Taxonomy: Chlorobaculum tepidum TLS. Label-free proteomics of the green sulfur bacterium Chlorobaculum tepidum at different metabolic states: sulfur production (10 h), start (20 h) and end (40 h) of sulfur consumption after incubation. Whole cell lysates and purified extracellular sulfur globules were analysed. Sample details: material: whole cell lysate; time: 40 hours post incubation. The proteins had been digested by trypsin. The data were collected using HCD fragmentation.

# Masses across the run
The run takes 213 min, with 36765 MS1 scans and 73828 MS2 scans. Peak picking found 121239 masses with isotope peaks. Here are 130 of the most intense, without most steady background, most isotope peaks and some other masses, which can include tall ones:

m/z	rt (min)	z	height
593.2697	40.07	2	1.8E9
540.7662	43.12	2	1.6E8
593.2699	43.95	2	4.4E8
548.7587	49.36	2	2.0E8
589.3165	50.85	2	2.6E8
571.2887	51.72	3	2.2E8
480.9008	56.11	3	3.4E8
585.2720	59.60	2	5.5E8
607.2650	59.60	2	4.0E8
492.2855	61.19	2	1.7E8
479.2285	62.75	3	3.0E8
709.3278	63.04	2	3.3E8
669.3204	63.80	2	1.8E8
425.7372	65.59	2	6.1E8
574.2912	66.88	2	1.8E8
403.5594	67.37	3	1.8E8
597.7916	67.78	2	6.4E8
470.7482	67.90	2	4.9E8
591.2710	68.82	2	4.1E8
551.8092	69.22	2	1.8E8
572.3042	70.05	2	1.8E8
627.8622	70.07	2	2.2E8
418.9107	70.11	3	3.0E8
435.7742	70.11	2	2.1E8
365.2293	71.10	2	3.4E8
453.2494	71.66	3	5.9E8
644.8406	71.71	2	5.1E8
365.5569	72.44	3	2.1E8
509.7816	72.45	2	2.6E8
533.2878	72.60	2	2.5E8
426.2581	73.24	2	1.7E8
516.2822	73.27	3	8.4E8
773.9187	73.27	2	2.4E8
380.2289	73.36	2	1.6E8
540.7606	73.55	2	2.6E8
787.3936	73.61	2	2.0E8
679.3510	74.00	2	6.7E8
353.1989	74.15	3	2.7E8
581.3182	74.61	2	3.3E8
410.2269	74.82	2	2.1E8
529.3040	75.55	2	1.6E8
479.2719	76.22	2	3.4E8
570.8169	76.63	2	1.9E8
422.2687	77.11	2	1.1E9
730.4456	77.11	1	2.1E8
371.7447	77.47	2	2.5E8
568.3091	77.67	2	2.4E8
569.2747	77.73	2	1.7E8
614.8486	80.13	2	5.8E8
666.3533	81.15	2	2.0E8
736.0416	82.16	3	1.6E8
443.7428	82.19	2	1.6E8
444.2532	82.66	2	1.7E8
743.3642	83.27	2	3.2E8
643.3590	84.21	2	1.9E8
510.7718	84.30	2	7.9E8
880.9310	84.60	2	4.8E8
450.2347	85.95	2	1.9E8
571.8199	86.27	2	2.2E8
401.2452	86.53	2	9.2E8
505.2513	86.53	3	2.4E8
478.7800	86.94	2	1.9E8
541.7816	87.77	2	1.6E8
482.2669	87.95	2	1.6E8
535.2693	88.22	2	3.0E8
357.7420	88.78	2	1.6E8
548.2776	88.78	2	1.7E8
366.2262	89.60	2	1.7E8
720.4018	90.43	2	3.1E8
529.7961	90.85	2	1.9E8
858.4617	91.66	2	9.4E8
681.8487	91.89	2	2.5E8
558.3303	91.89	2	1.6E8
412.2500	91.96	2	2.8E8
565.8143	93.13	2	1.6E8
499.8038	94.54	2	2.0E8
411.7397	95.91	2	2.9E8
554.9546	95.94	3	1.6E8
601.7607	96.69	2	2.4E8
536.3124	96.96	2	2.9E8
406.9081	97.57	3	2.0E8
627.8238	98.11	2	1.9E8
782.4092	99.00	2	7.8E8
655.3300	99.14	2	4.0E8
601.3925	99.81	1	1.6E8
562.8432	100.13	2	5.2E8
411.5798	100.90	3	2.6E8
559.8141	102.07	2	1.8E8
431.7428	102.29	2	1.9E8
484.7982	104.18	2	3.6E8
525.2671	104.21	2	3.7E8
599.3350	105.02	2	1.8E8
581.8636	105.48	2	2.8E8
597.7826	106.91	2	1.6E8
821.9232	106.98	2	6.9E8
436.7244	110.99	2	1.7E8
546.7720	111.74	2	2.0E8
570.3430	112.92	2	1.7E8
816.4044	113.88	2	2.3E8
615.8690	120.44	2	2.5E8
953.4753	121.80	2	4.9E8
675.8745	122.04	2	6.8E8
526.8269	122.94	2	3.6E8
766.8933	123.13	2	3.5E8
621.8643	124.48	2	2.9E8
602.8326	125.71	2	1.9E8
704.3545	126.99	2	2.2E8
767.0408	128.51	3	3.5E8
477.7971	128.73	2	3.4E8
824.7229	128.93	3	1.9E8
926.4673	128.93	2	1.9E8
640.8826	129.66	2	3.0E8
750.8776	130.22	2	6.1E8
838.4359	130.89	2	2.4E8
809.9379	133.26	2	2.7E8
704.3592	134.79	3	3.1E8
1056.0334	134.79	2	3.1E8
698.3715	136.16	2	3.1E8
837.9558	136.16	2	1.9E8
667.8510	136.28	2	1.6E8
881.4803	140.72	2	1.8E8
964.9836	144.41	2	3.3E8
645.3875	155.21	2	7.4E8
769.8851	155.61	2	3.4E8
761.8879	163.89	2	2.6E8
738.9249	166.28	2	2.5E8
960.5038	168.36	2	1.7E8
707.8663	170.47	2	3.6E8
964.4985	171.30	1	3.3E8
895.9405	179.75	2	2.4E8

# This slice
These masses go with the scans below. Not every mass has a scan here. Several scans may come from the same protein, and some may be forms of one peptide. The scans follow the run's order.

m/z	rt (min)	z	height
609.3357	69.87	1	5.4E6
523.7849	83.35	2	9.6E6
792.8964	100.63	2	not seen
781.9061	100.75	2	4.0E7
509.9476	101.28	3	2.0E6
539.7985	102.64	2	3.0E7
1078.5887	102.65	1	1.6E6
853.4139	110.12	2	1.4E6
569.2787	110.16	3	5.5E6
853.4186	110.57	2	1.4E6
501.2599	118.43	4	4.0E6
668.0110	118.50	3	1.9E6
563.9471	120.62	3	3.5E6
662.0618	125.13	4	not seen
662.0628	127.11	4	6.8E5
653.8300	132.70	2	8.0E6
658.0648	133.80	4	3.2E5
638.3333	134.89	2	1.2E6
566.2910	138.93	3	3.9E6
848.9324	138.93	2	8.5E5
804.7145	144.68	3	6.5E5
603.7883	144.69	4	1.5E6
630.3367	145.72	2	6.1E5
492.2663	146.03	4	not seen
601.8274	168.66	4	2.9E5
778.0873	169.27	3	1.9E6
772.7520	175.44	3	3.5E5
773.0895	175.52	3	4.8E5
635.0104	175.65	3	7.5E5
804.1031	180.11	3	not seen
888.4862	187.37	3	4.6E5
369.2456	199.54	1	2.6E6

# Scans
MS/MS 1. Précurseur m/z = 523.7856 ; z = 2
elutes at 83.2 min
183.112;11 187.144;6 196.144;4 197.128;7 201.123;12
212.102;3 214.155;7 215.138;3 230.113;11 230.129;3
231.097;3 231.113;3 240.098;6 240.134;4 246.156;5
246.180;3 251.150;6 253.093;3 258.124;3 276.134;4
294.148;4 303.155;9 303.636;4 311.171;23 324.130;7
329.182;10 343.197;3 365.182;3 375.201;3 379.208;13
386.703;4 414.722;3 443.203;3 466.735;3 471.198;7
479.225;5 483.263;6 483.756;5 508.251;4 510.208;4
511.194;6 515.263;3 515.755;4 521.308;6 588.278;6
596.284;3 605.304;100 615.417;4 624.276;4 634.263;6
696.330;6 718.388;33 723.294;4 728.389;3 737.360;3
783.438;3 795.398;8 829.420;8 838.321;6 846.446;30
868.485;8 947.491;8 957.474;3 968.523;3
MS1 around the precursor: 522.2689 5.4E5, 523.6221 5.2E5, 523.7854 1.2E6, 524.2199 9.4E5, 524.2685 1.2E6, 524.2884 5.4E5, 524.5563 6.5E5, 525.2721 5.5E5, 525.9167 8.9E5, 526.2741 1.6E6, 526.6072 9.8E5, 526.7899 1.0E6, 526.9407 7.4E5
Putative IDs: {"VTQLPEGFR": "firm, 99%"}
Source protein: GMP synthase [glutamine-hydrolyzing] (guaA, Q8KFZ5)
Assigned peaks: 183.112 b2-H2O+; 201.123 b2+; 212.102 int(TQ-H2O); 230.113 int(TQ); 294.148 y5-H2O++; 303.155 y5++; 311.171 b3-H2O+; 329.182 b3+; 343.197 int(TQL); 379.208 y3+; 414.722 y7-H2O++; 508.251 y4+; 521.308 b5-H2O+; 588.278 y5-NH3+; 605.304 y5+; 718.388 y6+; 829.420 y7-NH3+; 846.446 y7+; 947.491 y8+

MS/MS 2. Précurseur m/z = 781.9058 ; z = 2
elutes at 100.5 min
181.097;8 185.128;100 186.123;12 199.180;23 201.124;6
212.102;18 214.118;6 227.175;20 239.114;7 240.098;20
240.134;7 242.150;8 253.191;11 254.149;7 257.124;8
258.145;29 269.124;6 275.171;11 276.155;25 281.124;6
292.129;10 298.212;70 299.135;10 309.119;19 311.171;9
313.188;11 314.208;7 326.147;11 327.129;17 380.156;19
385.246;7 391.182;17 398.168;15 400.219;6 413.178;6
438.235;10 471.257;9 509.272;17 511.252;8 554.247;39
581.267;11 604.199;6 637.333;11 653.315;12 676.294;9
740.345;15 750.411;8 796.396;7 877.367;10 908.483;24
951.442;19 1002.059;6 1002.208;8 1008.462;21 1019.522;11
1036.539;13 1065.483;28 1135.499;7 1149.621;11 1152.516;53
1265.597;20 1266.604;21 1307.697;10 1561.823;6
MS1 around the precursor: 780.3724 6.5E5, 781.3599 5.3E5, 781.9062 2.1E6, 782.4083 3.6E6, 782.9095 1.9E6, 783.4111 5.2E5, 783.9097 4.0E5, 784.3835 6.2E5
Putative IDs: {"AIILSGGPNSVYDEK": "firm, 99%"}
Source protein: GMP synthase [glutamine-hydrolyzing] (guaA, Q8KFZ5)
Assigned peaks: 185.128 b2+; 199.180 int(II-CO); 201.124 int(LS); 212.102 int(PN); 227.175 int(II); 258.145 y2-H2O+; 269.124 int(GPN); 276.155 y2+; 281.124 int(PNS-H2O); 298.212 b3+; 299.135 int(PNS); 314.208 int(ILS); 326.147 int(GGPN); 391.182 y3+; 554.247 y4+; 653.315 y5+; 676.294 int(PNSVYD); 740.345 y6+; 951.442 y8+; 1008.462 y9+; 1065.483 y10+; 1135.499 y11-NH3+; 1152.516 y11+; 1265.597 y12+; 1266.604 y12+ isotope
Likely interfering peptide: QQSALQSAIQAYQK (2+, m/z 782.41): 257.124 b2+; 275.171 y2+; 438.235 y3+; 509.272 y4+; 637.333 y5+; 750.411 y6+; 908.483 y8+; 1036.539 y9+; 1149.621 y10+; 1307.697 y12+

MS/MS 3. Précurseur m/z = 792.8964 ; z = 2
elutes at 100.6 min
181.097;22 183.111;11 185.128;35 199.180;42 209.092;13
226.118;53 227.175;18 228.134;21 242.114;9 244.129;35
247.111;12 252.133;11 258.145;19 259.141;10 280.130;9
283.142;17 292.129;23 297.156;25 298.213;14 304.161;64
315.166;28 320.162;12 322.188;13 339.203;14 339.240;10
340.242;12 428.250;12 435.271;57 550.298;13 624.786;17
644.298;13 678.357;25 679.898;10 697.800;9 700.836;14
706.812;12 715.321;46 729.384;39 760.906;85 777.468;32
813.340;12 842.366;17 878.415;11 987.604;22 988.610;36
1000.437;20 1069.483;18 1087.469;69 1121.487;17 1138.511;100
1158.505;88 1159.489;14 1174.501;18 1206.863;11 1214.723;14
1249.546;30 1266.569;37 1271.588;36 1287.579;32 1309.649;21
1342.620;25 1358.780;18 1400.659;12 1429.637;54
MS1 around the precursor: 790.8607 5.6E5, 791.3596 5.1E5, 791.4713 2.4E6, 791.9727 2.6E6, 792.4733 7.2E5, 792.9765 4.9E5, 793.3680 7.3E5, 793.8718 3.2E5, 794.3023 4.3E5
Putative IDs: {"AIILSGGPNSVYDEK with a sodium ion in place of a proton (+21.982 Da); the site is not settled": "tentative, 40%"}
Source protein: GMP synthase [glutamine-hydrolyzing] (guaA, Q8KFZ5), if the peptide is right
Assigned peaks: 185.128 b2+; 258.145 y2-H2O+; 298.213 b3+; 644.298 y12++; 700.836 y13++; 1087.469 y10+; 1174.501 y11+; 1287.579 y12+; 1309.649 b13+; 1400.659 y13+

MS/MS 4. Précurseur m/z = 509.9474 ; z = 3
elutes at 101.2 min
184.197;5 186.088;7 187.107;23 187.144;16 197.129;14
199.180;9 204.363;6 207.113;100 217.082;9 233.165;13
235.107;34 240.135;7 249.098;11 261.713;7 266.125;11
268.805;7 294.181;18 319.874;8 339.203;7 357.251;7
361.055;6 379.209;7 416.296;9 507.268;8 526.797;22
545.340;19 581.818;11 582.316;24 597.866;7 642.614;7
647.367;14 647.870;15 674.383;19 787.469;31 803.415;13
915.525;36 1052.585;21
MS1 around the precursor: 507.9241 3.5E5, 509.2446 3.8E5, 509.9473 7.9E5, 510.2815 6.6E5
Putative IDs: {"SFIQHQIEEIKR": "firm, 99%"}
Source protein: GMP synthase [glutamine-hydrolyzing] (guaA, Q8KFZ5)
Assigned peaks: 207.113 a2+; 235.107 b2+; 266.125 int(QH); 379.209 int(IQH); 416.296 y3+; 507.268 int(IQHQ); 526.797 y8++; 545.340 y4+; 581.818 y9-H2O++; 582.316 y9-NH3++; 647.367 y10++; 647.870 y10++ isotope; 674.383 y5+; 787.469 y6+; 915.525 y7+; 1052.585 y8+

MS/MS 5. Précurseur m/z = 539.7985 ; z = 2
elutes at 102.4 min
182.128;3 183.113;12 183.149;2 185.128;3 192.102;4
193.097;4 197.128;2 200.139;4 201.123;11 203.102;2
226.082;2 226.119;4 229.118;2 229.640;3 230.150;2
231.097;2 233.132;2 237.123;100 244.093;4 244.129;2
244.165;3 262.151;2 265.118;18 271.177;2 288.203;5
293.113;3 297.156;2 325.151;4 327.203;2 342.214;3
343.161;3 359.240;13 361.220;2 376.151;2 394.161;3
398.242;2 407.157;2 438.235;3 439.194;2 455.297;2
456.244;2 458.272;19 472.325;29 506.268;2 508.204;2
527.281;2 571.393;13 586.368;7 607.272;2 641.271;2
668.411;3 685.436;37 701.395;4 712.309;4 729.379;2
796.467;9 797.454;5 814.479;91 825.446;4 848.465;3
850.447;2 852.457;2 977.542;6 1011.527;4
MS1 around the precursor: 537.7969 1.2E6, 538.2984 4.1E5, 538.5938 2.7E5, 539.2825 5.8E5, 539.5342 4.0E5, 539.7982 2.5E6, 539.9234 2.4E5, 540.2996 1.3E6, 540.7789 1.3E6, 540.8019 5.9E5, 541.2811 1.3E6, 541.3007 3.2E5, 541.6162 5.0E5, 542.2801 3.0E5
Putative IDs: {"TYENVLALR": "firm, 99%"}
Source protein: GMP synthase [glutamine-hydrolyzing] (guaA, Q8KFZ5)
Assigned peaks: 185.128 int(LA); 226.082 int(EN-H2O); 237.123 a2+; 244.093 int(EN); 265.118 b2+; 271.177 y2-NH3+; 288.203 y2+; 293.113 int(YE); 325.151 int(ENV-H2O); 327.203 int(NVL); 342.214 y3-NH3+; 343.161 int(ENV); 359.240 y3+; 376.151 b3-H2O+; 394.161 b3+; 398.242 int(NVLA); 407.157 int(YEN); 455.297 y4-NH3+; 456.244 int(ENVL); 472.325 y4+; 508.204 b4+; 571.393 y5+; 607.272 b5+; 668.411 y6-NH3+; 685.436 y6+; 796.467 y7-H2O+; 797.454 y7-NH3+; 814.479 y7+; 977.542 y8+

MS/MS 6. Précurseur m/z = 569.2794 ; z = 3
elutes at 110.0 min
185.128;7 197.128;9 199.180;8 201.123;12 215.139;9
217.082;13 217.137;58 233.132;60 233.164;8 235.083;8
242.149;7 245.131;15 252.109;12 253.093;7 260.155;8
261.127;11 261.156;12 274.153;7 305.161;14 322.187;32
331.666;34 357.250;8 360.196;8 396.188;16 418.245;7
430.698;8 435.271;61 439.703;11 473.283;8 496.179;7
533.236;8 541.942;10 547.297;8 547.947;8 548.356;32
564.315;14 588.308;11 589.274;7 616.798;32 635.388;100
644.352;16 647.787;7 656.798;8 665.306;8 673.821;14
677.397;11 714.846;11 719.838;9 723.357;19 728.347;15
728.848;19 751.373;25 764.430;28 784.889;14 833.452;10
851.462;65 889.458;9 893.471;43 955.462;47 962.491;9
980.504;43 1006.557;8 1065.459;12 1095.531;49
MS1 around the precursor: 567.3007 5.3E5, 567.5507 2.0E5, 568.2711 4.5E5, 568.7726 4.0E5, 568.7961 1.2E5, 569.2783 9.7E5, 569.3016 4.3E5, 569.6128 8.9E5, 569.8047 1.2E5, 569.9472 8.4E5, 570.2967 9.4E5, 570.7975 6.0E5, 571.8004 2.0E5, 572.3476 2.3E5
Putative IDs: {"M[Oxidation]LVNHDESESLLFR": "firm, 99%"}
Source protein: GMP synthase [glutamine-hydrolyzing] (guaA, Q8KFZ5)
Assigned peaks: 197.128 b2-CH4SO+; 201.123 int(SL); 217.082 int(ES); 233.132 a2+; 252.109 int(NH); 253.093 int(HD); 261.127 b2+; 305.161 y2-NH3+; 322.187 y2+; 360.196 b3+; 418.245 y3-NH3+; 435.271 y3+; 496.179 int(NHDE); 547.297 b5-CH4SO+; 547.947 precursor-CH4SO+++; 548.356 y4+; 616.798 y10++; 635.388 y5+; 665.306 y11-NH3++; 673.821 y11++; 714.846 y12-NH3++; 723.357 y12++; 764.430 y6+; 833.452 y7-H2O+; 851.462 y7+; 962.491 y8-H2O+; 980.504 y8+; 1095.531 y9+

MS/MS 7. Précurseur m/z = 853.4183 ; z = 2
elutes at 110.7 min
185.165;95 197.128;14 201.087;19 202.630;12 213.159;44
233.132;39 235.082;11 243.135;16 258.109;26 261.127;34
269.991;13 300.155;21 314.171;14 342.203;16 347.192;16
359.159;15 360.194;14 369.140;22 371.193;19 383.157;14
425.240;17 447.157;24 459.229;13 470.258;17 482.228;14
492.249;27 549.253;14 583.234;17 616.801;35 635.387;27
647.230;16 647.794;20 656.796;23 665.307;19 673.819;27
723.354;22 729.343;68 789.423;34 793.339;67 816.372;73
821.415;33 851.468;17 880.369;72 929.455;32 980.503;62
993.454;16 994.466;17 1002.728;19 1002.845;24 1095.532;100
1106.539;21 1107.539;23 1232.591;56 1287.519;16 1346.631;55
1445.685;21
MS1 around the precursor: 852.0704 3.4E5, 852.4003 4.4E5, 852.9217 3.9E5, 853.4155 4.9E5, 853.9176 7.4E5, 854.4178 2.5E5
The same neutral mass as scan 6, in a different charge state. Shared peaks include that scan's b3+, y5+, y7+, y8+, y9+, y10++, y11++ and y12++.
Putative IDs: {"M[Oxidation]LVNHDESESLLFR": "firm, 99%"}
Source protein: GMP synthase [glutamine-hydrolyzing] (guaA, Q8KFZ5)
Assigned peaks: 197.128 b2-CH4SO+; 233.132 a2+; 261.127 b2+; 360.194 b3+; 616.801 y10++; 635.387 y5+; 665.307 y11-NH3++; 673.819 y11++; 723.354 y12++; 821.415 precursor-CH4SO++; 851.468 y7+; 980.503 y8+; 1095.532 y9+; 1232.591 y10+; 1346.631 y11+
Likely interfering peptide: VLEGAELLSPM[Oxidation]SDAEK (2+, m/z 852.92): 213.159 b2+; 342.203 b3+; 347.192 y3+; 470.258 b5+; 549.253 y5+; 793.339 y7+; 880.369 y8+; 993.454 y9+; 1106.539 y10+

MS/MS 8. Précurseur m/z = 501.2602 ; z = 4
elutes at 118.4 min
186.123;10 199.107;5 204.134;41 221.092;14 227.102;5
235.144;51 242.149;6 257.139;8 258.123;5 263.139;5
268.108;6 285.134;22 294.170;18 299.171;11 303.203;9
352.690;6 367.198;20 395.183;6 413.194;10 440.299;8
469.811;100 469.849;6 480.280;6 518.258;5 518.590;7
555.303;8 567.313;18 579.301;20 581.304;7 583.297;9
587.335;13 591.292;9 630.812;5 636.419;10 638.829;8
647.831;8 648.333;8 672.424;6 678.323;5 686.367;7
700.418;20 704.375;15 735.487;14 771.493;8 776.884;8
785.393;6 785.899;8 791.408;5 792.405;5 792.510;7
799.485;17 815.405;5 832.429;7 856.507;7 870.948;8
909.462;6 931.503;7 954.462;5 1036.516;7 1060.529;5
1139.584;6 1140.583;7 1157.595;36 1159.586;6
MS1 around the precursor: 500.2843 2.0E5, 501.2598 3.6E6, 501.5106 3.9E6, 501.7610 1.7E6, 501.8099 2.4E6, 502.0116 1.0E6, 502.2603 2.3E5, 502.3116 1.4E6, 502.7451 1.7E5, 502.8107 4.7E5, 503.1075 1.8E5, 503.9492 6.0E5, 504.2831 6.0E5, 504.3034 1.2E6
Putative IDs: {"VYGLQFHPEVQHSLYGK": "firm, 99%"}
Source protein: GMP synthase [glutamine-hydrolyzing] (guaA, Q8KFZ5)
Assigned peaks: 186.123 y2-H2O+; 204.134 y2+; 235.144 a2+; 263.139 b2+; 299.171 int(GLQ); 352.690 y6++; 367.198 y3+; 413.194 int(QFH); 480.280 y4+; 567.313 y5+; 579.301 y10++; 591.292 int(PEVQH); 638.829 y11-H2O++; 647.831 y11++; 648.333 y11++ isotope; 678.323 int(PEVQHS); 686.367 y6-H2O+; 704.375 y6+; 776.884 y13-NH3++; 785.393 y13++; 785.899 y13++ isotope; 815.405 y7-NH3+; 832.429 y7+; 931.503 y8+; 1139.584 y10-H2O+; 1140.583 y10-H2O+ isotope; 1157.595 y10+

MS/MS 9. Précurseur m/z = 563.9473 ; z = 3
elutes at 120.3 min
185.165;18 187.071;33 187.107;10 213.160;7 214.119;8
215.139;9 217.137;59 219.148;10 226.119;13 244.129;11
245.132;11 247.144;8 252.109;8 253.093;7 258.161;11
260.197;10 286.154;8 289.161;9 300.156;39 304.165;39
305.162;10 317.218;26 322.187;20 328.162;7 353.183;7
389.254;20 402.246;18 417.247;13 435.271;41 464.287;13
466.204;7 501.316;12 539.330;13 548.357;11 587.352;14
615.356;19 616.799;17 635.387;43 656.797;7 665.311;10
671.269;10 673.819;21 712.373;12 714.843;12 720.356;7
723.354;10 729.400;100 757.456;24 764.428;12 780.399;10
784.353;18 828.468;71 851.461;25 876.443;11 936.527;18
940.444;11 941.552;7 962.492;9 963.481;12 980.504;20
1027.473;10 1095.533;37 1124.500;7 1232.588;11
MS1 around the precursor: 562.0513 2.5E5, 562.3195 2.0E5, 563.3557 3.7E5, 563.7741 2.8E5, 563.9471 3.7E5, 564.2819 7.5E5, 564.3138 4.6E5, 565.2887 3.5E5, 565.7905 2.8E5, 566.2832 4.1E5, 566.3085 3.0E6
Against scan 6, the neutral mass is about 16.00 Da lighter. The peaks in common include that scan's y5+, y6+, y7+, y8+, y9+, y10++, y11++ and y12++. Moved by the same mass: that scan's b2+ to 245.132.
Putative IDs: {"MLVNHDESESLLFR": "firm, 99%"}
Source protein: GMP synthase [glutamine-hydrolyzing] (guaA, Q8KFZ5)
Assigned peaks: 217.137 a2+; 245.132 b2+; 305.162 y2-NH3+; 322.187 y2+; 435.271 y3+; 466.204 int(VNHD); 548.357 y4+; 616.799 y10++; 635.387 y5+; 665.311 y11-NH3++; 673.819 y11++; 714.843 y12-NH3++; 723.354 y12++; 764.428 y6+; 851.461 y7+; 962.492 y8-H2O+; 963.481 y8-NH3+; 980.504 y8+; 1095.533 y9+; 1232.588 y10+

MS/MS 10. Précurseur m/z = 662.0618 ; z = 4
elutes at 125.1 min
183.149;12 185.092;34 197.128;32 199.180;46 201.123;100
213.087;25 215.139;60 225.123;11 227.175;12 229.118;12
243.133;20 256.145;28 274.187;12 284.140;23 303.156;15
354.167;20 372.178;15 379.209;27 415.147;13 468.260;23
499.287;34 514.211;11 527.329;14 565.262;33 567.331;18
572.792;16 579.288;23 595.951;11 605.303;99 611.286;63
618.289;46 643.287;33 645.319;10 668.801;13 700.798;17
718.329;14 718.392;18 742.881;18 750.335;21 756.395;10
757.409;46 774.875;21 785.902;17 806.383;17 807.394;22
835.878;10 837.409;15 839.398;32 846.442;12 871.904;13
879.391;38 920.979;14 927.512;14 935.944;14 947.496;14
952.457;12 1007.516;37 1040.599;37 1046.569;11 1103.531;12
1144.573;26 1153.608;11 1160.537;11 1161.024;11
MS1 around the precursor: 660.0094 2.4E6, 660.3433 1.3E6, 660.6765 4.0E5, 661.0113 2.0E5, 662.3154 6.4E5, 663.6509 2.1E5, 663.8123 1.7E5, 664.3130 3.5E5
Against scan 1, the neutral mass is about 1598.66 Da heavier. Shared peaks include that scan's y3+, y5+, y5++, y6+, y7+ and y8+.
Putative IDs: {"DIPDSDVWM[Oxidation]SHGDKVTQLPEGFR": "good, 90%"}
Source protein: GMP synthase [glutamine-hydrolyzing] (guaA, Q8KFZ5)
Assigned peaks: 201.123 a2+; 229.118 b2+; 303.156 y5++; 379.209 y3+; 415.147 int(PDSD); 514.211 int(PDSDV); 605.303 y5+; 643.287 b17+++; 718.392 y6+; 785.902 y14++; 806.383 y21+++; 846.442 y7+; 947.496 y8+; 952.457 y16++; 1046.569 y9+; 1160.537 y20++

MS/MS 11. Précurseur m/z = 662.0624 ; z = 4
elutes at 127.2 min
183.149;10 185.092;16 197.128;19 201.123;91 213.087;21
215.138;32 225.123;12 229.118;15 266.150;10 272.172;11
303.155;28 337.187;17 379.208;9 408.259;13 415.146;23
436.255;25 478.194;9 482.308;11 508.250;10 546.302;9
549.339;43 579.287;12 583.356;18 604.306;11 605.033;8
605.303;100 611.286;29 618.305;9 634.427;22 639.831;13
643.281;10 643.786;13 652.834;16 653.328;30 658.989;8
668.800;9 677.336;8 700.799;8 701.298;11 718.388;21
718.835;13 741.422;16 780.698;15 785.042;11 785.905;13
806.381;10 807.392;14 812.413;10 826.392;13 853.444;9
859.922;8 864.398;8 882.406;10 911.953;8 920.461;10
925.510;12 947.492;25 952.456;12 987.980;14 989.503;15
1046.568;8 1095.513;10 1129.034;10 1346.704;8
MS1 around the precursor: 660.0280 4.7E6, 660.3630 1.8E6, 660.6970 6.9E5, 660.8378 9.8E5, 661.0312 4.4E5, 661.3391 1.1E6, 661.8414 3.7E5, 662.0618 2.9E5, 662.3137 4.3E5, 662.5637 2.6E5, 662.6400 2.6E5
The same precursor as scan 10, but 2 min later. The peaks in common include scan 10's y5+, y5++, y6+, y8+, y9+, y14++, y16++ and y21+++.
Putative IDs: {"DIPDSDVWM[Oxidation]SHGDKVTQLPEGFR": "good, 90%"}
Source protein: GMP synthase [glutamine-hydrolyzing] (guaA, Q8KFZ5)
Assigned peaks: 201.123 a2+; 229.118 b2+; 303.155 y5++; 379.208 y3+; 415.146 int(PDSD); 508.250 y4+; 605.033 y21++++; 605.303 y5+; 643.281 b17+++; 718.388 y6+; 785.905 y14++; 806.381 y21+++; 920.461 y16-CH4SO++; 947.492 y8+; 952.456 y16++; 1046.568 y9+; 1346.704 y12+
Likely interfering peptide: HQFPGVDTLTM[Oxidation]SATPIPR (3+, m/z 662.00): 272.172 y2+; 482.308 y4+; 583.356 y5+; 741.422 y7+; 882.406 b8+; 989.503 y9+

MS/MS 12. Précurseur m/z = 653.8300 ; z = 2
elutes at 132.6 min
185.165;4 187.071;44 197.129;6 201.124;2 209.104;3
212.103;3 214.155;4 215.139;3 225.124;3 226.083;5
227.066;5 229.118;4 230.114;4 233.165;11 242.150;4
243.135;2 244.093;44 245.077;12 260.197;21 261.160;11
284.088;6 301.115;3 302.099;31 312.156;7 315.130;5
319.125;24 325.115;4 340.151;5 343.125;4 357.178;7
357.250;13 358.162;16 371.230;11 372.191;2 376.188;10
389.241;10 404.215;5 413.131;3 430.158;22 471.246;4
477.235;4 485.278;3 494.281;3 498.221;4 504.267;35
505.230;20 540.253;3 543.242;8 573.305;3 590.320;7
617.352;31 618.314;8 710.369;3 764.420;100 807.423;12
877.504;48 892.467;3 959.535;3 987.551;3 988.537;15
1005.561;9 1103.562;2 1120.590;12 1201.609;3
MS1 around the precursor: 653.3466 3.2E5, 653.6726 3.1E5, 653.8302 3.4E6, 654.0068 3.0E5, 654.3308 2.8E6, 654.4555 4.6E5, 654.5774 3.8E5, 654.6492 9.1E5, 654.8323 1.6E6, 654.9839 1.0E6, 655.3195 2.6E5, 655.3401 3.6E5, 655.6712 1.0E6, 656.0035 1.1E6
Putative IDs: {"DADQIFIDELK": "firm, 99%"}
Source protein: GMP synthase [glutamine-hydrolyzing] (guaA, Q8KFZ5)
Assigned peaks: 187.071 b2+; 201.124 int(ID-CO); 214.155 int(QI-CO); 215.139 int(EL-CO); 225.124 int(EL-H2O); 227.066 int(DE-H2O); 229.118 int(ID); 233.165 int(IF-CO); 242.150 int(QI); 243.135 int(EL); 244.093 int(DQ); 245.077 int(DE); 260.197 y2+; 261.160 int(IF); 284.088 b3-H2O+; 302.099 b3+; 315.130 int(ADQ); 340.151 int(IDE-H2O); 357.178 int(DQI); 358.162 int(IDE); 371.230 y3-H2O+; 376.188 int(FID); 389.241 y3+; 413.131 b4-NH3+; 430.158 b4+; 471.246 int(IDEL); 494.281 y8-H2O++; 504.267 y4+; 505.230 int(FIDE); 543.242 b5+; 617.352 y5+; 764.420 y6+; 877.504 y7+; 987.551 y8-H2O+; 988.537 y8-NH3+; 1005.561 y8+; 1103.562 y9-NH3+; 1120.590 y9+

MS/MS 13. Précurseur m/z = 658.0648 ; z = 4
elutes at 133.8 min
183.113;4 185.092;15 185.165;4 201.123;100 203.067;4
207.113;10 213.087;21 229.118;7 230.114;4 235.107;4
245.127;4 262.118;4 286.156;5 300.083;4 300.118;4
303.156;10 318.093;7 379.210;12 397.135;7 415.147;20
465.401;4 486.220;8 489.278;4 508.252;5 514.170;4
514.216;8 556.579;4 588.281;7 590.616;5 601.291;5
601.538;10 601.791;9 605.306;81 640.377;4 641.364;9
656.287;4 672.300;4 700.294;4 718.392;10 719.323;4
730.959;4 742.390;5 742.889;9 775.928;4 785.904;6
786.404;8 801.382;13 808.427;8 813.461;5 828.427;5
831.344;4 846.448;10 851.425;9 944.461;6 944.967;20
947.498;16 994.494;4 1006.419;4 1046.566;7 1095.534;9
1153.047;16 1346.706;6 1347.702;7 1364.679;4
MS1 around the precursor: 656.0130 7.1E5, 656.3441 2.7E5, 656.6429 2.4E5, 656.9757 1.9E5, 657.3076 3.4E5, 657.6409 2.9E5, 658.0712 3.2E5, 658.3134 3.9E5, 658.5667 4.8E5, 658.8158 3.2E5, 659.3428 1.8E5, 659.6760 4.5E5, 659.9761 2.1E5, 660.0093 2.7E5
Against scan 10, this peptide measures about 15.99 Da lighter. The peaks in common include scan 10's y3+, y5+, y5++, y6+, y7+, y8+, y9+ and y14++. Shifted by that mass, divided by the ion's charge: scan 10's y16++ to 944.461.
Putative IDs: {"DIPDSDVWMSHGDKVTQLPEGFR": "firm, 99%"}
Source protein: GMP synthase [glutamine-hydrolyzing] (guaA, Q8KFZ5)
Assigned peaks: 185.092 int(PD-CO); 201.123 a2+; 203.067 int(DS); 213.087 int(PD); 229.118 b2+; 230.114 int(TQ); 286.156 int(VW); 300.083 int(DSD-H2O); 300.118 int(PDS); 303.156 y5++; 318.093 int(DSD); 379.210 y3+; 415.147 int(PDSD); 508.252 y4+; 514.216 int(PDSDV); 588.281 y5-NH3+; 605.306 y5+; 700.294 int(PDSDVW); 718.392 y6+; 742.390 y13++; 742.889 y13++ isotope; 785.904 y14++; 786.404 y14++ isotope; 846.448 y7+; 851.425 y15++; 944.461 y16++; 947.498 y8+; 1046.566 y9+; 1346.706 y12+; 1347.702 y12+ isotope

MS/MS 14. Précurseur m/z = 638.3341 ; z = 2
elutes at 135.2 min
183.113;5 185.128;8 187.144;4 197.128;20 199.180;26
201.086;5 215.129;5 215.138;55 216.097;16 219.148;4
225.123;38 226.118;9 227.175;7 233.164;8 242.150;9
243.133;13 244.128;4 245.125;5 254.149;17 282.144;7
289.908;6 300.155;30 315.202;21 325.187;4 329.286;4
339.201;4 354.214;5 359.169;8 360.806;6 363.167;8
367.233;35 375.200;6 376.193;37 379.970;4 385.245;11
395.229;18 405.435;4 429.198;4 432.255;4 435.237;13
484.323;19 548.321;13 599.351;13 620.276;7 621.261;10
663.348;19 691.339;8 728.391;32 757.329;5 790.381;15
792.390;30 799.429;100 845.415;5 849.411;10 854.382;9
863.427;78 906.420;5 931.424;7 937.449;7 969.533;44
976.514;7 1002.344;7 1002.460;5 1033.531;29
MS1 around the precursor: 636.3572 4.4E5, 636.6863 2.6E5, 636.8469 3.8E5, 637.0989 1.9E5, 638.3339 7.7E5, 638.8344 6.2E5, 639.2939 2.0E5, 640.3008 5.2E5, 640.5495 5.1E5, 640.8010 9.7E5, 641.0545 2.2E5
Putative IDs: {"ELGIAEDILM[Oxidation]R": "firm, 99%"}
Source protein: GMP synthase [glutamine-hydrolyzing] (guaA, Q8KFZ5)
Assigned peaks: 215.138 a2+; 225.123 b2-H2O+; 242.150 int(GIA); 243.133 b2+; 282.144 b3-H2O+; 300.155 b3+; 395.229 b4-H2O+; 429.198 int(IAED); 435.237 y3+; 484.323 y4-CH4SO+; 548.321 y4+; 599.351 y5-CH4SO+; 663.348 y5+; 728.391 y6-CH4SO+; 792.390 y6+; 799.429 y7-CH4SO+; 845.415 y7-H2O+; 863.427 y7+; 969.533 y9-CH4SO+; 976.514 y8+; 1033.531 y9+

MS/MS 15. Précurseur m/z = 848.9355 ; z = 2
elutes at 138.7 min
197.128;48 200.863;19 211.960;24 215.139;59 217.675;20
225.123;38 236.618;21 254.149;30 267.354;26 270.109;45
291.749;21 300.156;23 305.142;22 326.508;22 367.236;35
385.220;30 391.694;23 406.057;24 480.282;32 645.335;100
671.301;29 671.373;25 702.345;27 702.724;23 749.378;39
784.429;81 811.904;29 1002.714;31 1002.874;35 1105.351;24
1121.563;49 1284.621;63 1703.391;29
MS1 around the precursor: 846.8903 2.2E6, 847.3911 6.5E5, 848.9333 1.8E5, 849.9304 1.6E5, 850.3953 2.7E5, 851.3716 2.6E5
Putative IDs: {"EIGIYSEIFPYHTK": "good, 90%"}
Source protein: GMP synthase [glutamine-hydrolyzing] (guaA, Q8KFZ5)
Assigned peaks: 215.139 a2+; 225.123 b2-H2O+; 300.156 b3+; 385.220 y3+; 645.335 y5+; 1121.563 y9+; 1284.621 y10+

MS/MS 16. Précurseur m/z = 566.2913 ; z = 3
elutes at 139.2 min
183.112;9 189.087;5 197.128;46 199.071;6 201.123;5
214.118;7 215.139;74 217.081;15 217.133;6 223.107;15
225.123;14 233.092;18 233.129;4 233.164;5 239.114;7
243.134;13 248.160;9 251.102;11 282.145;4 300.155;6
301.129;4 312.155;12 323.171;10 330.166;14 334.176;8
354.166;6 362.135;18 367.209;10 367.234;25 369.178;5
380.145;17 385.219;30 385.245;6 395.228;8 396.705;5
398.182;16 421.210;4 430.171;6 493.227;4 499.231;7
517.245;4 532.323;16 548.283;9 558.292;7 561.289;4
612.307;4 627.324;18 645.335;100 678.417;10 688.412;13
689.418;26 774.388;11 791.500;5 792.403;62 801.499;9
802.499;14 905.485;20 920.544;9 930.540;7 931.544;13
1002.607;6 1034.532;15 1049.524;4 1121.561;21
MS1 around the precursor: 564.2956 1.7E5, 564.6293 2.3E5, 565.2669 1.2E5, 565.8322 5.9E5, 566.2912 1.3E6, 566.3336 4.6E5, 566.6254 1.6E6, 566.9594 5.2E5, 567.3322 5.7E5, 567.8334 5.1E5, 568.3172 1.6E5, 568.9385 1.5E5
Same neutral mass as scan 15, in a different charge state. The peaks in common include scan 15's b3+, y3+, y5+ and y9+.
Putative IDs: {"EIGIYSEIFPYHTK": "firm, 99%"}
Source protein: GMP synthase [glutamine-hydrolyzing] (guaA, Q8KFZ5)
Assigned peaks: 189.087 int(SE-CO); 199.071 int(SE-H2O); 215.139 a2+; 217.081 int(SE); 223.107 int(YS-CO); 225.123 b2-H2O+; 233.092 int(YS-H2O); 239.114 int(HT); 243.134 b2+; 248.160 y2+; 251.102 int(YS); 282.145 b3-H2O+; 300.155 b3+; 301.129 int(YH); 323.171 y5++; 334.176 int(GIY); 362.135 int(YSE-H2O); 367.209 y3-H2O+; 380.145 int(YSE); 385.219 y3+; 395.228 b4-H2O+; 396.705 y6++; 398.182 int(PYH); 421.210 int(GIYS); 493.227 int(IYSE); 499.231 int(PYHT); 548.283 y4+; 558.292 b5-H2O+; 561.289 y9++; 627.324 y5-H2O+; 645.335 y5+; 774.388 y6-H2O+; 792.403 y6+; 905.485 y7+; 1034.532 y8+; 1121.561 y9+
Likely interfering peptide: VTEIGVPFLR (2+, m/z 565.83): 201.123 b2+; 330.166 b3+; 532.323 y4+; 688.412 y6+; 801.499 y7+; 930.540 y8+

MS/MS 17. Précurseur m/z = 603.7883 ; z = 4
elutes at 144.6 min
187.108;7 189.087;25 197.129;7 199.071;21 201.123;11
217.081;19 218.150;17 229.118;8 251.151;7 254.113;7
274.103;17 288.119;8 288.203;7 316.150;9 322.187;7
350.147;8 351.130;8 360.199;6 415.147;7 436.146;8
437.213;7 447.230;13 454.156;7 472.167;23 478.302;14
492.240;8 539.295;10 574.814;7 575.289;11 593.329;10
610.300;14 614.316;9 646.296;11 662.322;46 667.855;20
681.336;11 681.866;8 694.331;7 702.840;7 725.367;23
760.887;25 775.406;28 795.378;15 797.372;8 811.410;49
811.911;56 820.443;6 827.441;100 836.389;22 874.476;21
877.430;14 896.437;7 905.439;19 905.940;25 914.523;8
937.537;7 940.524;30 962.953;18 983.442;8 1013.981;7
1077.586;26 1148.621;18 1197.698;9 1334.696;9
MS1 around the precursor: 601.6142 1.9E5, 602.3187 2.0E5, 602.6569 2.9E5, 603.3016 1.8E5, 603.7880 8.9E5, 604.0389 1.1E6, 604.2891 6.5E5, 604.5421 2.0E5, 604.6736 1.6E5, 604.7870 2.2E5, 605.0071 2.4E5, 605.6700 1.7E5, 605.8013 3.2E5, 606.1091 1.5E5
Putative IDs: {"AVESTDGMTADWAHLPHDFLAK": "firm, 99%"}
Source protein: GMP synthase [glutamine-hydrolyzing] (guaA, Q8KFZ5)
Assigned peaks: 189.087 int(ST); 199.071 int(ES-H2O); 201.123 y2-NH3+; 217.081 int(ES); 218.150 y2+; 229.118 int(VE); 251.151 int(HL); 274.103 int(TDG); 288.119 int(TAD); 316.150 int(VES); 322.187 int(AHL); 350.147 int(PHD); 478.302 y4+; 539.295 y9++; 574.814 y10++; 593.329 y5+; 610.300 int(PHDFL); 667.855 y11++; 681.336 int(PHDFLA); 725.367 y12++; 760.887 y13++; 811.410 y14++; 811.911 y14++ isotope; 827.441 y7+; 896.437 y16-H2O++; 905.439 y16++; 905.940 y16++ isotope; 940.524 y8+; 962.953 y17++; 1077.586 y9+; 1148.621 y10+; 1334.696 y11+

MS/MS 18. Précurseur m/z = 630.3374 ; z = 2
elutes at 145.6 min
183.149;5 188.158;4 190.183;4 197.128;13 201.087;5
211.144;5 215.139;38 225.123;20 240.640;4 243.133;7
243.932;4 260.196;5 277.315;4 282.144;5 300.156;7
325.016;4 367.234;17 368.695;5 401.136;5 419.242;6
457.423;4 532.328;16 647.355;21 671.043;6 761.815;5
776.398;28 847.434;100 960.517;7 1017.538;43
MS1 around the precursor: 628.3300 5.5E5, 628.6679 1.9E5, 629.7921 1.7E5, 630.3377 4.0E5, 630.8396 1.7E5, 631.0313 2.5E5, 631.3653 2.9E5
Relative to scan 14, this peptide measures about 15.99 Da lighter. Recurring here: scan 14's b2+ and b3+. Shifted by that mass: that scan's y3+ to 419.242, y4+ to 532.328, y5+ to 647.355, y6+ to 776.398, y7+ to 847.434.
Putative IDs: {"ELGIAEDILMR": "firm, 99%"}
Source protein: GMP synthase [glutamine-hydrolyzing] (guaA, Q8KFZ5)
Assigned peaks: 201.087 int(AE); 215.139 a2+; 225.123 b2-H2O+; 243.133 b2+; 282.144 b3-H2O+; 300.156 b3+; 419.242 y3+; 532.328 y4+; 647.355 y5+; 776.398 y6+; 847.434 y7+; 960.517 y8+; 1017.538 y9+

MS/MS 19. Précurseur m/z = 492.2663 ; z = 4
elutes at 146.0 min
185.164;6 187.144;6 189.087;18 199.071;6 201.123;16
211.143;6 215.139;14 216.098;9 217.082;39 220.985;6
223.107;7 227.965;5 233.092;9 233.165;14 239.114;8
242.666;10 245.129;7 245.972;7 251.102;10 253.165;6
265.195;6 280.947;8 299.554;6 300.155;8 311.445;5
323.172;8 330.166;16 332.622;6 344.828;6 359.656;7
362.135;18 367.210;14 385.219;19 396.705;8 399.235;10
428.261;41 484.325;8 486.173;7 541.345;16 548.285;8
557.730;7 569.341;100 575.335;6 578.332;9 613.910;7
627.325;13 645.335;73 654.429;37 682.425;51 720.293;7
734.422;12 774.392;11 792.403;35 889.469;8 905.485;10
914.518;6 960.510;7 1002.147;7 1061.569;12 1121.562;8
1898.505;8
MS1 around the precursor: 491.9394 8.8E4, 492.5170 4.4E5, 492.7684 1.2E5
Relative to scan 15, this peptide measures about 269.18 Da heavier. The peaks in common include scan 15's y3+, y5+ and y9+. Shifted by that mass: that scan's b3+ to 569.341 (b5+ here).
Putative IDs: {"IREIGIYSEIFPYHTK": "firm, 99%"}
Source protein: GMP synthase [glutamine-hydrolyzing] (guaA, Q8KFZ5)
Assigned peaks: 189.087 int(SE-CO); 199.071 int(SE-H2O); 217.082 int(SE); 223.107 int(YS-CO); 233.092 int(YS-H2O); 239.114 int(HT); 245.129 int(FP); 251.102 int(YS); 253.165 b2-NH3+; 300.155 int(EIG); 323.172 y5++; 330.166 int(SEI); 367.210 y3-H2O+; 385.219 y3+; 396.705 y6++; 399.235 b3+; 541.345 a5+; 548.285 y4+; 569.341 b5+; 627.325 y5-H2O+; 645.335 y5+; 654.429 a6+; 682.425 b6+; 774.392 y6-H2O+; 792.403 y6+; 905.485 y7+; 914.518 b8-H2O+; 1061.569 b9+; 1121.562 y9+

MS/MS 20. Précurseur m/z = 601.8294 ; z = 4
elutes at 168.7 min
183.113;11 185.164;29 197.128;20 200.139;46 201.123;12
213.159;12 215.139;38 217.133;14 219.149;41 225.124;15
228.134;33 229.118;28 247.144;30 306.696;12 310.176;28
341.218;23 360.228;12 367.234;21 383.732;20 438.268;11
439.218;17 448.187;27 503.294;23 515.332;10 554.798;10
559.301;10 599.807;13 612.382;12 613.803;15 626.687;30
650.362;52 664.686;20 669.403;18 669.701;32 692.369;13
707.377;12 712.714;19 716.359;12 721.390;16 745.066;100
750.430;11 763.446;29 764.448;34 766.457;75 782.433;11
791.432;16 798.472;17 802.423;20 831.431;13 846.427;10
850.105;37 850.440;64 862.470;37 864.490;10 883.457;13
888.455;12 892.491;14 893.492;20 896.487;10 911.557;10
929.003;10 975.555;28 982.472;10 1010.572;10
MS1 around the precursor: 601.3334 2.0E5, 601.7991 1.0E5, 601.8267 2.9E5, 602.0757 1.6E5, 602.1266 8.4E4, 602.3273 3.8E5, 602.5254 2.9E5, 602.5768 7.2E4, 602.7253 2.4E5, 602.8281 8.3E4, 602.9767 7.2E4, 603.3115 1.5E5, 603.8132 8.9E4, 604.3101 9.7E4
Putative IDs: {"ELGIAEDILM[Oxidation]RHPFPGPGLAVR": "good, 90%"}
Source protein: GMP synthase [glutamine-hydrolyzing] (guaA, Q8KFZ5)
Assigned peaks: 215.139 a2+; 225.124 b2-H2O+; 306.696 y6++; 383.732 y8++; 515.332 y5+; 612.382 y6+; 664.686 y18+++; 669.403 y7+; 721.390 y20+++; 750.430 y14-CH4SO++; 766.457 y8+; 782.433 y14++; 864.490 y16-CH4SO++; 896.487 y16++; 1010.572 y10+

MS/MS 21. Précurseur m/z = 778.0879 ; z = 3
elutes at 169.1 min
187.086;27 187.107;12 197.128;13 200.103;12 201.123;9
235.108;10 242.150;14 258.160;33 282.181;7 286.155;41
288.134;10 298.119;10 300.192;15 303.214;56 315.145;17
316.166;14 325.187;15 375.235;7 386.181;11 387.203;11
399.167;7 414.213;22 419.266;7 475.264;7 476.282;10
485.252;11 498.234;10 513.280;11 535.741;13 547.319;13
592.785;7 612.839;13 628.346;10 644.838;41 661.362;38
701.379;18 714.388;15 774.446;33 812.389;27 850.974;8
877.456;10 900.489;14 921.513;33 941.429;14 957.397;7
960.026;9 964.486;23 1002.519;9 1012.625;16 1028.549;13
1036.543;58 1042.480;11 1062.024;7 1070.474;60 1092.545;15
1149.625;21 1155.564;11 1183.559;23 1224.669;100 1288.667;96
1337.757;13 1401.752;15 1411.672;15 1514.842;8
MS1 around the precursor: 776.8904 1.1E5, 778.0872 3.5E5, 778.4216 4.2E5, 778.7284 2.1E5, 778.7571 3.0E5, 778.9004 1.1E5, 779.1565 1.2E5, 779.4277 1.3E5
Putative IDs: {"VWQAFSVLLPVQSVGVM[Oxidation]GDKR": "firm, 99%"}
Source protein: GMP synthase [glutamine-hydrolyzing] (guaA, Q8KFZ5)
Assigned peaks: 258.160 a2+; 282.181 int(SVL-H2O); 286.155 b2+; 300.192 int(SVL); 303.214 y2+; 325.187 int(PVQ); 386.181 int(WQA); 414.213 b3+; 475.264 y4+; 485.252 b4+; 612.839 y12-CH4SO++; 644.838 y12++; 701.379 y13++; 714.388 y7-CH4SO+; 850.974 y16++; 877.456 y8+; 900.489 y9-CH4SO+; 960.026 y18++; 964.486 y9+; 1028.549 y10-CH4SO+; 1092.545 y10+; 1224.669 y12-CH4SO+; 1288.667 y12+; 1337.757 y13-CH4SO+; 1401.752 y13+; 1514.842 y14+
Likely interfering peptide: IQRDPSDEELLDFLNATSLR (3+, m/z 778.06): 242.150 b2+; 375.235 y3+; 476.282 y4+; 513.280 b4+; 547.319 y5+; 661.362 y6+; 774.446 y7+; 812.389 b7+; 921.513 y8+; 941.429 b8+; 1036.543 y9+; 1070.474 b9+; 1149.625 y10+; 1183.559 b10+; 1411.672 b12+

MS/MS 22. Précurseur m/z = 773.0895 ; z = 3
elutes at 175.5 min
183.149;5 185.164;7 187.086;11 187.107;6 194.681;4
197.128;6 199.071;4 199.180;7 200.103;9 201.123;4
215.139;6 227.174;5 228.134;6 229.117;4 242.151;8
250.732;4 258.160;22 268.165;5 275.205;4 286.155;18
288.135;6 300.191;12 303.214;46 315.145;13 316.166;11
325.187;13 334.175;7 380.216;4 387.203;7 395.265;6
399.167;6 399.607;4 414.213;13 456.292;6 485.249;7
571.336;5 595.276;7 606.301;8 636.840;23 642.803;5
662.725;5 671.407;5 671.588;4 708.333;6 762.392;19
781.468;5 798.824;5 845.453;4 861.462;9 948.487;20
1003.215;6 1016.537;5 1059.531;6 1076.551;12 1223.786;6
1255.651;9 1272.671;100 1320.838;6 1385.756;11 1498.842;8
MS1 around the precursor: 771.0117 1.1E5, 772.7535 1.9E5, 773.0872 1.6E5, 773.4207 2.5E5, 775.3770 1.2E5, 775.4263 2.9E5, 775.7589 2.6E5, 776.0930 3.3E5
Putative IDs: {"VWQAFSVLLPVQSVGVMGDKR picked at isotope +1": "firm, 99%"}
Source protein: GMP synthase [glutamine-hydrolyzing] (guaA, Q8KFZ5)
Assigned peaks: 187.107 int(SV); 197.128 int(PV); 199.180 int(LL-CO); 200.103 int(QA); 227.174 int(LL); 228.134 int(VQ); 258.160 a2+; 286.155 b2+; 300.191 int(SVL); 303.214 y2+; 315.145 int(WQ); 316.166 int(FSV-H2O); 325.187 int(PVQ); 334.175 int(FSV); 387.203 int(VGVM); 414.213 b3+; 485.249 b4+; 606.301 y5+; 636.840 y12++; 762.392 y7+; 861.462 y8+; 948.487 y9+; 1059.531 y10-NH3+; 1076.551 y10+; 1255.651 y12-NH3+; 1272.671 y12+; 1385.756 y13+; 1498.842 y14+

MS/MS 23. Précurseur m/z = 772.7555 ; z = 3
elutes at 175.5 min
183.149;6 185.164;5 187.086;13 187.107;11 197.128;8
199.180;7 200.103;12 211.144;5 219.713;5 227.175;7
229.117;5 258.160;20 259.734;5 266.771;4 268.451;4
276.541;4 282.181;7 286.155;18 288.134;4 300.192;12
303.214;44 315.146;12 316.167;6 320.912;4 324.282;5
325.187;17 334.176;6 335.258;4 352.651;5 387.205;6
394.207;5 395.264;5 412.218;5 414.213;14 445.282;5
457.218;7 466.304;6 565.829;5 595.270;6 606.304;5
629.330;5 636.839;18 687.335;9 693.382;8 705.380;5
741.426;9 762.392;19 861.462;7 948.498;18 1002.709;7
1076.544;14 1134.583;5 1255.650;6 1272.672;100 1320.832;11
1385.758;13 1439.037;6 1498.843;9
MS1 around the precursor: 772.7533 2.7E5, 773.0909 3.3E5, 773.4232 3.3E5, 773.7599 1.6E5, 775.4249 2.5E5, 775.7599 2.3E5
Relative to scan 21, this peptide measures about 16.00 Da lighter. The peaks in common include scan 21's b2+, b3+ and y2+. Shifted by that mass, divided by the ion's charge: scan 21's y8+ to 861.462, y9+ to 948.498, y10+ to 1076.544, y12+ to 1272.672, y12++ to 636.839.
Putative IDs: {"VWQAFSVLLPVQSVGVMGDKR": "firm, 99%"}
Source protein: GMP synthase [glutamine-hydrolyzing] (guaA, Q8KFZ5)
Assigned peaks: 183.149 int(LP-CO); 187.107 int(SV); 197.128 int(PV); 199.180 int(LL-CO); 200.103 int(QA); 211.144 int(LP); 227.175 int(LL); 258.160 a2+; 282.181 int(SVL-H2O); 286.155 b2+; 300.192 int(SVL); 303.214 y2+; 315.146 int(WQ); 316.167 int(FSV-H2O); 325.187 int(PVQ); 334.176 int(FSV); 387.205 int(VGVM); 412.218 int(PVQS); 414.213 b3+; 606.304 y5+; 636.839 y12++; 693.382 y13++; 762.392 y7+; 861.462 y8+; 948.498 y9+; 1076.544 y10+; 1255.650 y12-NH3+; 1272.672 y12+; 1385.758 y13+; 1498.843 y14+

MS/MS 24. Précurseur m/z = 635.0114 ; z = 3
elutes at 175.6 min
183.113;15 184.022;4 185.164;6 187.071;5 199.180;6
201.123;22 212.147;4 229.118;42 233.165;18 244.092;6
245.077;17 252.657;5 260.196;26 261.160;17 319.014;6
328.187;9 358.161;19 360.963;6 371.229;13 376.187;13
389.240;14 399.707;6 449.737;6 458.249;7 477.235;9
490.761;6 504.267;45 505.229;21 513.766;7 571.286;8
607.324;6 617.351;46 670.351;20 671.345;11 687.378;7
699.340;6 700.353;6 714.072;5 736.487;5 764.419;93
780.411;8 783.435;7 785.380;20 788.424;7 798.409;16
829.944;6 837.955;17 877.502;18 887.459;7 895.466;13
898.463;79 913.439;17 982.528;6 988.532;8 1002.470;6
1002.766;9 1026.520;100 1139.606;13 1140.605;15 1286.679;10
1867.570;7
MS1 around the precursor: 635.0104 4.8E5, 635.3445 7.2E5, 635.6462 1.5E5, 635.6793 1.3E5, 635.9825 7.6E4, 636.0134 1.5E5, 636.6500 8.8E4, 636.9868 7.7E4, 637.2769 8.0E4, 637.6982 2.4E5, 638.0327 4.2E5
Against scan 12, the neutral mass is about 596.37 Da heavier. The peaks in common include scan 12's y2+, y3+, y4+, y5+, y6+ and y7+. Moved by the same mass: scan 12's b2+ to 783.435 (b7+ here), b3+ to 898.463 (b8+ here), b4+ to 1026.520 (b9+ here), b5+ to 1139.606 (b10+ here).
Putative IDs: {"LDVLRDADQIFIDELK": "firm, 99%"}
Source protein: GMP synthase [glutamine-hydrolyzing] (guaA, Q8KFZ5)
Assigned peaks: 187.071 int(DA); 201.123 a2+; 229.118 b2+; 233.165 int(IF-CO); 244.092 int(DQ); 245.077 int(DE); 260.196 y2+; 261.160 int(IF); 328.187 b3+; 358.161 int(IDE); 371.229 y3-H2O+; 376.187 int(FID); 389.240 y3+; 449.737 b8++; 504.267 y4+; 505.229 int(FIDE); 513.766 b9++; 617.351 y5+; 764.419 y6+; 783.435 b7+; 788.424 y13++; 837.955 y14++; 877.502 y7+; 895.466 y15++; 898.463 b8+; 988.532 y8-NH3+; 1026.520 b9+; 1139.606 b10+; 1140.605 b10+ isotope; 1286.679 b11+

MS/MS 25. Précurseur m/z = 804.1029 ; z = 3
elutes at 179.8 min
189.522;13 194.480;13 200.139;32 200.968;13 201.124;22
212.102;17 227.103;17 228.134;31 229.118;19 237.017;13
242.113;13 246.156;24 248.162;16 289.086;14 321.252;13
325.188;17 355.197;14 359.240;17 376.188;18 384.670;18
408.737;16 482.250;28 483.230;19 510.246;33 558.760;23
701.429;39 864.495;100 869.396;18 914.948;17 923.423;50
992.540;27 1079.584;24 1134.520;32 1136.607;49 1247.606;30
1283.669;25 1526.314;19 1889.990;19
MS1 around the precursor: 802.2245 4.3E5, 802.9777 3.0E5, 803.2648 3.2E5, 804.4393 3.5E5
Putative IDs: {"ATSLQSVIVLDFGSQYTQLIAR": "good, 90%"}
Source protein: GMP synthase [glutamine-hydrolyzing] (guaA, Q8KFZ5)
Assigned peaks: 242.113 b3-H2O+; 246.156 y2+; 355.197 b4-H2O+; 359.240 y3+; 376.188 int(LDF); 701.429 y6+; 864.495 y7+; 992.540 y8+; 1079.584 y9+; 1136.607 y10+; 1283.669 y11+

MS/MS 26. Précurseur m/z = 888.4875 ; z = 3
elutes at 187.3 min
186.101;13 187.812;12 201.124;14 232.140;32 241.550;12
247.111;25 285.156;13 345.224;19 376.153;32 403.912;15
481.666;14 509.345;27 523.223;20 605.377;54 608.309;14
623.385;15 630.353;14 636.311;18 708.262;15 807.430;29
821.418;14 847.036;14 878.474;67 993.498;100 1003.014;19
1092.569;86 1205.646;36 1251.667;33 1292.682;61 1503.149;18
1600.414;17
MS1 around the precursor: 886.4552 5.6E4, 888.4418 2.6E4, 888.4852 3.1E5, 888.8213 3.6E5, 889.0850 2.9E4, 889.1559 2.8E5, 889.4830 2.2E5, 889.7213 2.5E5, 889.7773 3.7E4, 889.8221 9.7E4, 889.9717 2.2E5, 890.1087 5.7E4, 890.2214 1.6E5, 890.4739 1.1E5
Putative IDs: {"VM[Oxidation]EFLKPLGLNISLVDASDLFLGR": "firm, 99%"}
Source protein: GMP synthase [glutamine-hydrolyzing] (guaA, Q8KFZ5)
Assigned peaks: 201.124 int(IS); 232.140 y2+; 247.111 b2+; 285.156 int(GLN); 345.224 y3+; 376.153 b3+; 523.223 b4+; 605.377 y5+; 608.309 a5+; 636.311 b5+; 807.430 y7+; 878.474 y8+; 993.498 y9+; 1092.569 y10+; 1205.646 y11+; 1292.682 y12+

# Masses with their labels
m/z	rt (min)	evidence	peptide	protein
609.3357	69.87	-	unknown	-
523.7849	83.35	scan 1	VTQLPEGFR	guaA
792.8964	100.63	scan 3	AIILSGGPNSVYDEK and a sodium ion in place of a proton (+21.982 Da), position not fixed by the fragments (only a guess)	guaA, if the peptide is right
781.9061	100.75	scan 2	AIILSGGPNSVYDEK	guaA
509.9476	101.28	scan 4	SFIQHQIEEIKR	guaA
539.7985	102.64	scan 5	TYENVLALR	guaA
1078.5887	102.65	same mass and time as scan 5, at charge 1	TYENVLALR	guaA
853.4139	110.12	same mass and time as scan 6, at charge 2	M[Oxidation]LVNHDESESLLFR	guaA
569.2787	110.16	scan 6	M[Oxidation]LVNHDESESLLFR	guaA
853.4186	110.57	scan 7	M[Oxidation]LVNHDESESLLFR	guaA
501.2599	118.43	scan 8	VYGLQFHPEVQHSLYGK	guaA
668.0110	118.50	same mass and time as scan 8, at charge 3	VYGLQFHPEVQHSLYGK	guaA
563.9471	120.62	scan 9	MLVNHDESESLLFR	guaA
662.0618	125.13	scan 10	DIPDSDVWM[Oxidation]SHGDKVTQLPEGFR	guaA
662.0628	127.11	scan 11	DIPDSDVWM[Oxidation]SHGDKVTQLPEGFR	guaA
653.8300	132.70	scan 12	DADQIFIDELK	guaA
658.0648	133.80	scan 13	DIPDSDVWMSHGDKVTQLPEGFR	guaA
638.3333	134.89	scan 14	ELGIAEDILM[Oxidation]R	guaA
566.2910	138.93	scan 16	EIGIYSEIFPYHTK	guaA
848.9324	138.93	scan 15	EIGIYSEIFPYHTK	guaA
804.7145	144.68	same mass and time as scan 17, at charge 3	AVESTDGMTADWAHLPHDFLAK	guaA
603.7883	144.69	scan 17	AVESTDGMTADWAHLPHDFLAK	guaA
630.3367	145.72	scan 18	ELGIAEDILMR	guaA
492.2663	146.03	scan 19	IREIGIYSEIFPYHTK	guaA
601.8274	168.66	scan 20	ELGIAEDILM[Oxidation]RHPFPGPGLAVR	guaA
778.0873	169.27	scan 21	VWQAFSVLLPVQSVGVM[Oxidation]GDKR	guaA
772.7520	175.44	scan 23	VWQAFSVLLPVQSVGVMGDKR	guaA
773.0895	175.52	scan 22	VWQAFSVLLPVQSVGVMGDKR picked at isotope +1	guaA
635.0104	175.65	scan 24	LDVLRDADQIFIDELK	guaA
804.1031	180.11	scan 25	ATSLQSVIVLDFGSQYTQLIAR	guaA
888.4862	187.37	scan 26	VM[Oxidation]EFLKPLGLNISLVDASDLFLGR	guaA
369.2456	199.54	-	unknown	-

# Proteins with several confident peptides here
- Scans 1, 2, 4, 5, 6, 7, 8, 9, 10, 11, 12, 13, 14, 15, 16, 17, 18, 19, 20, 21, 22, 23, 24, 25 and 26: 17 peptides of GMP synthase [glutamine-hydrolyzing] (guaA, Q8KFZ5). These scans cover residues 2-23, 25-40, 51-65, 111-147, 171-187, 208-219, 269-292, 381-402, 412-427 and 435-486 of its 516 residues. Scan 3 may belong here too.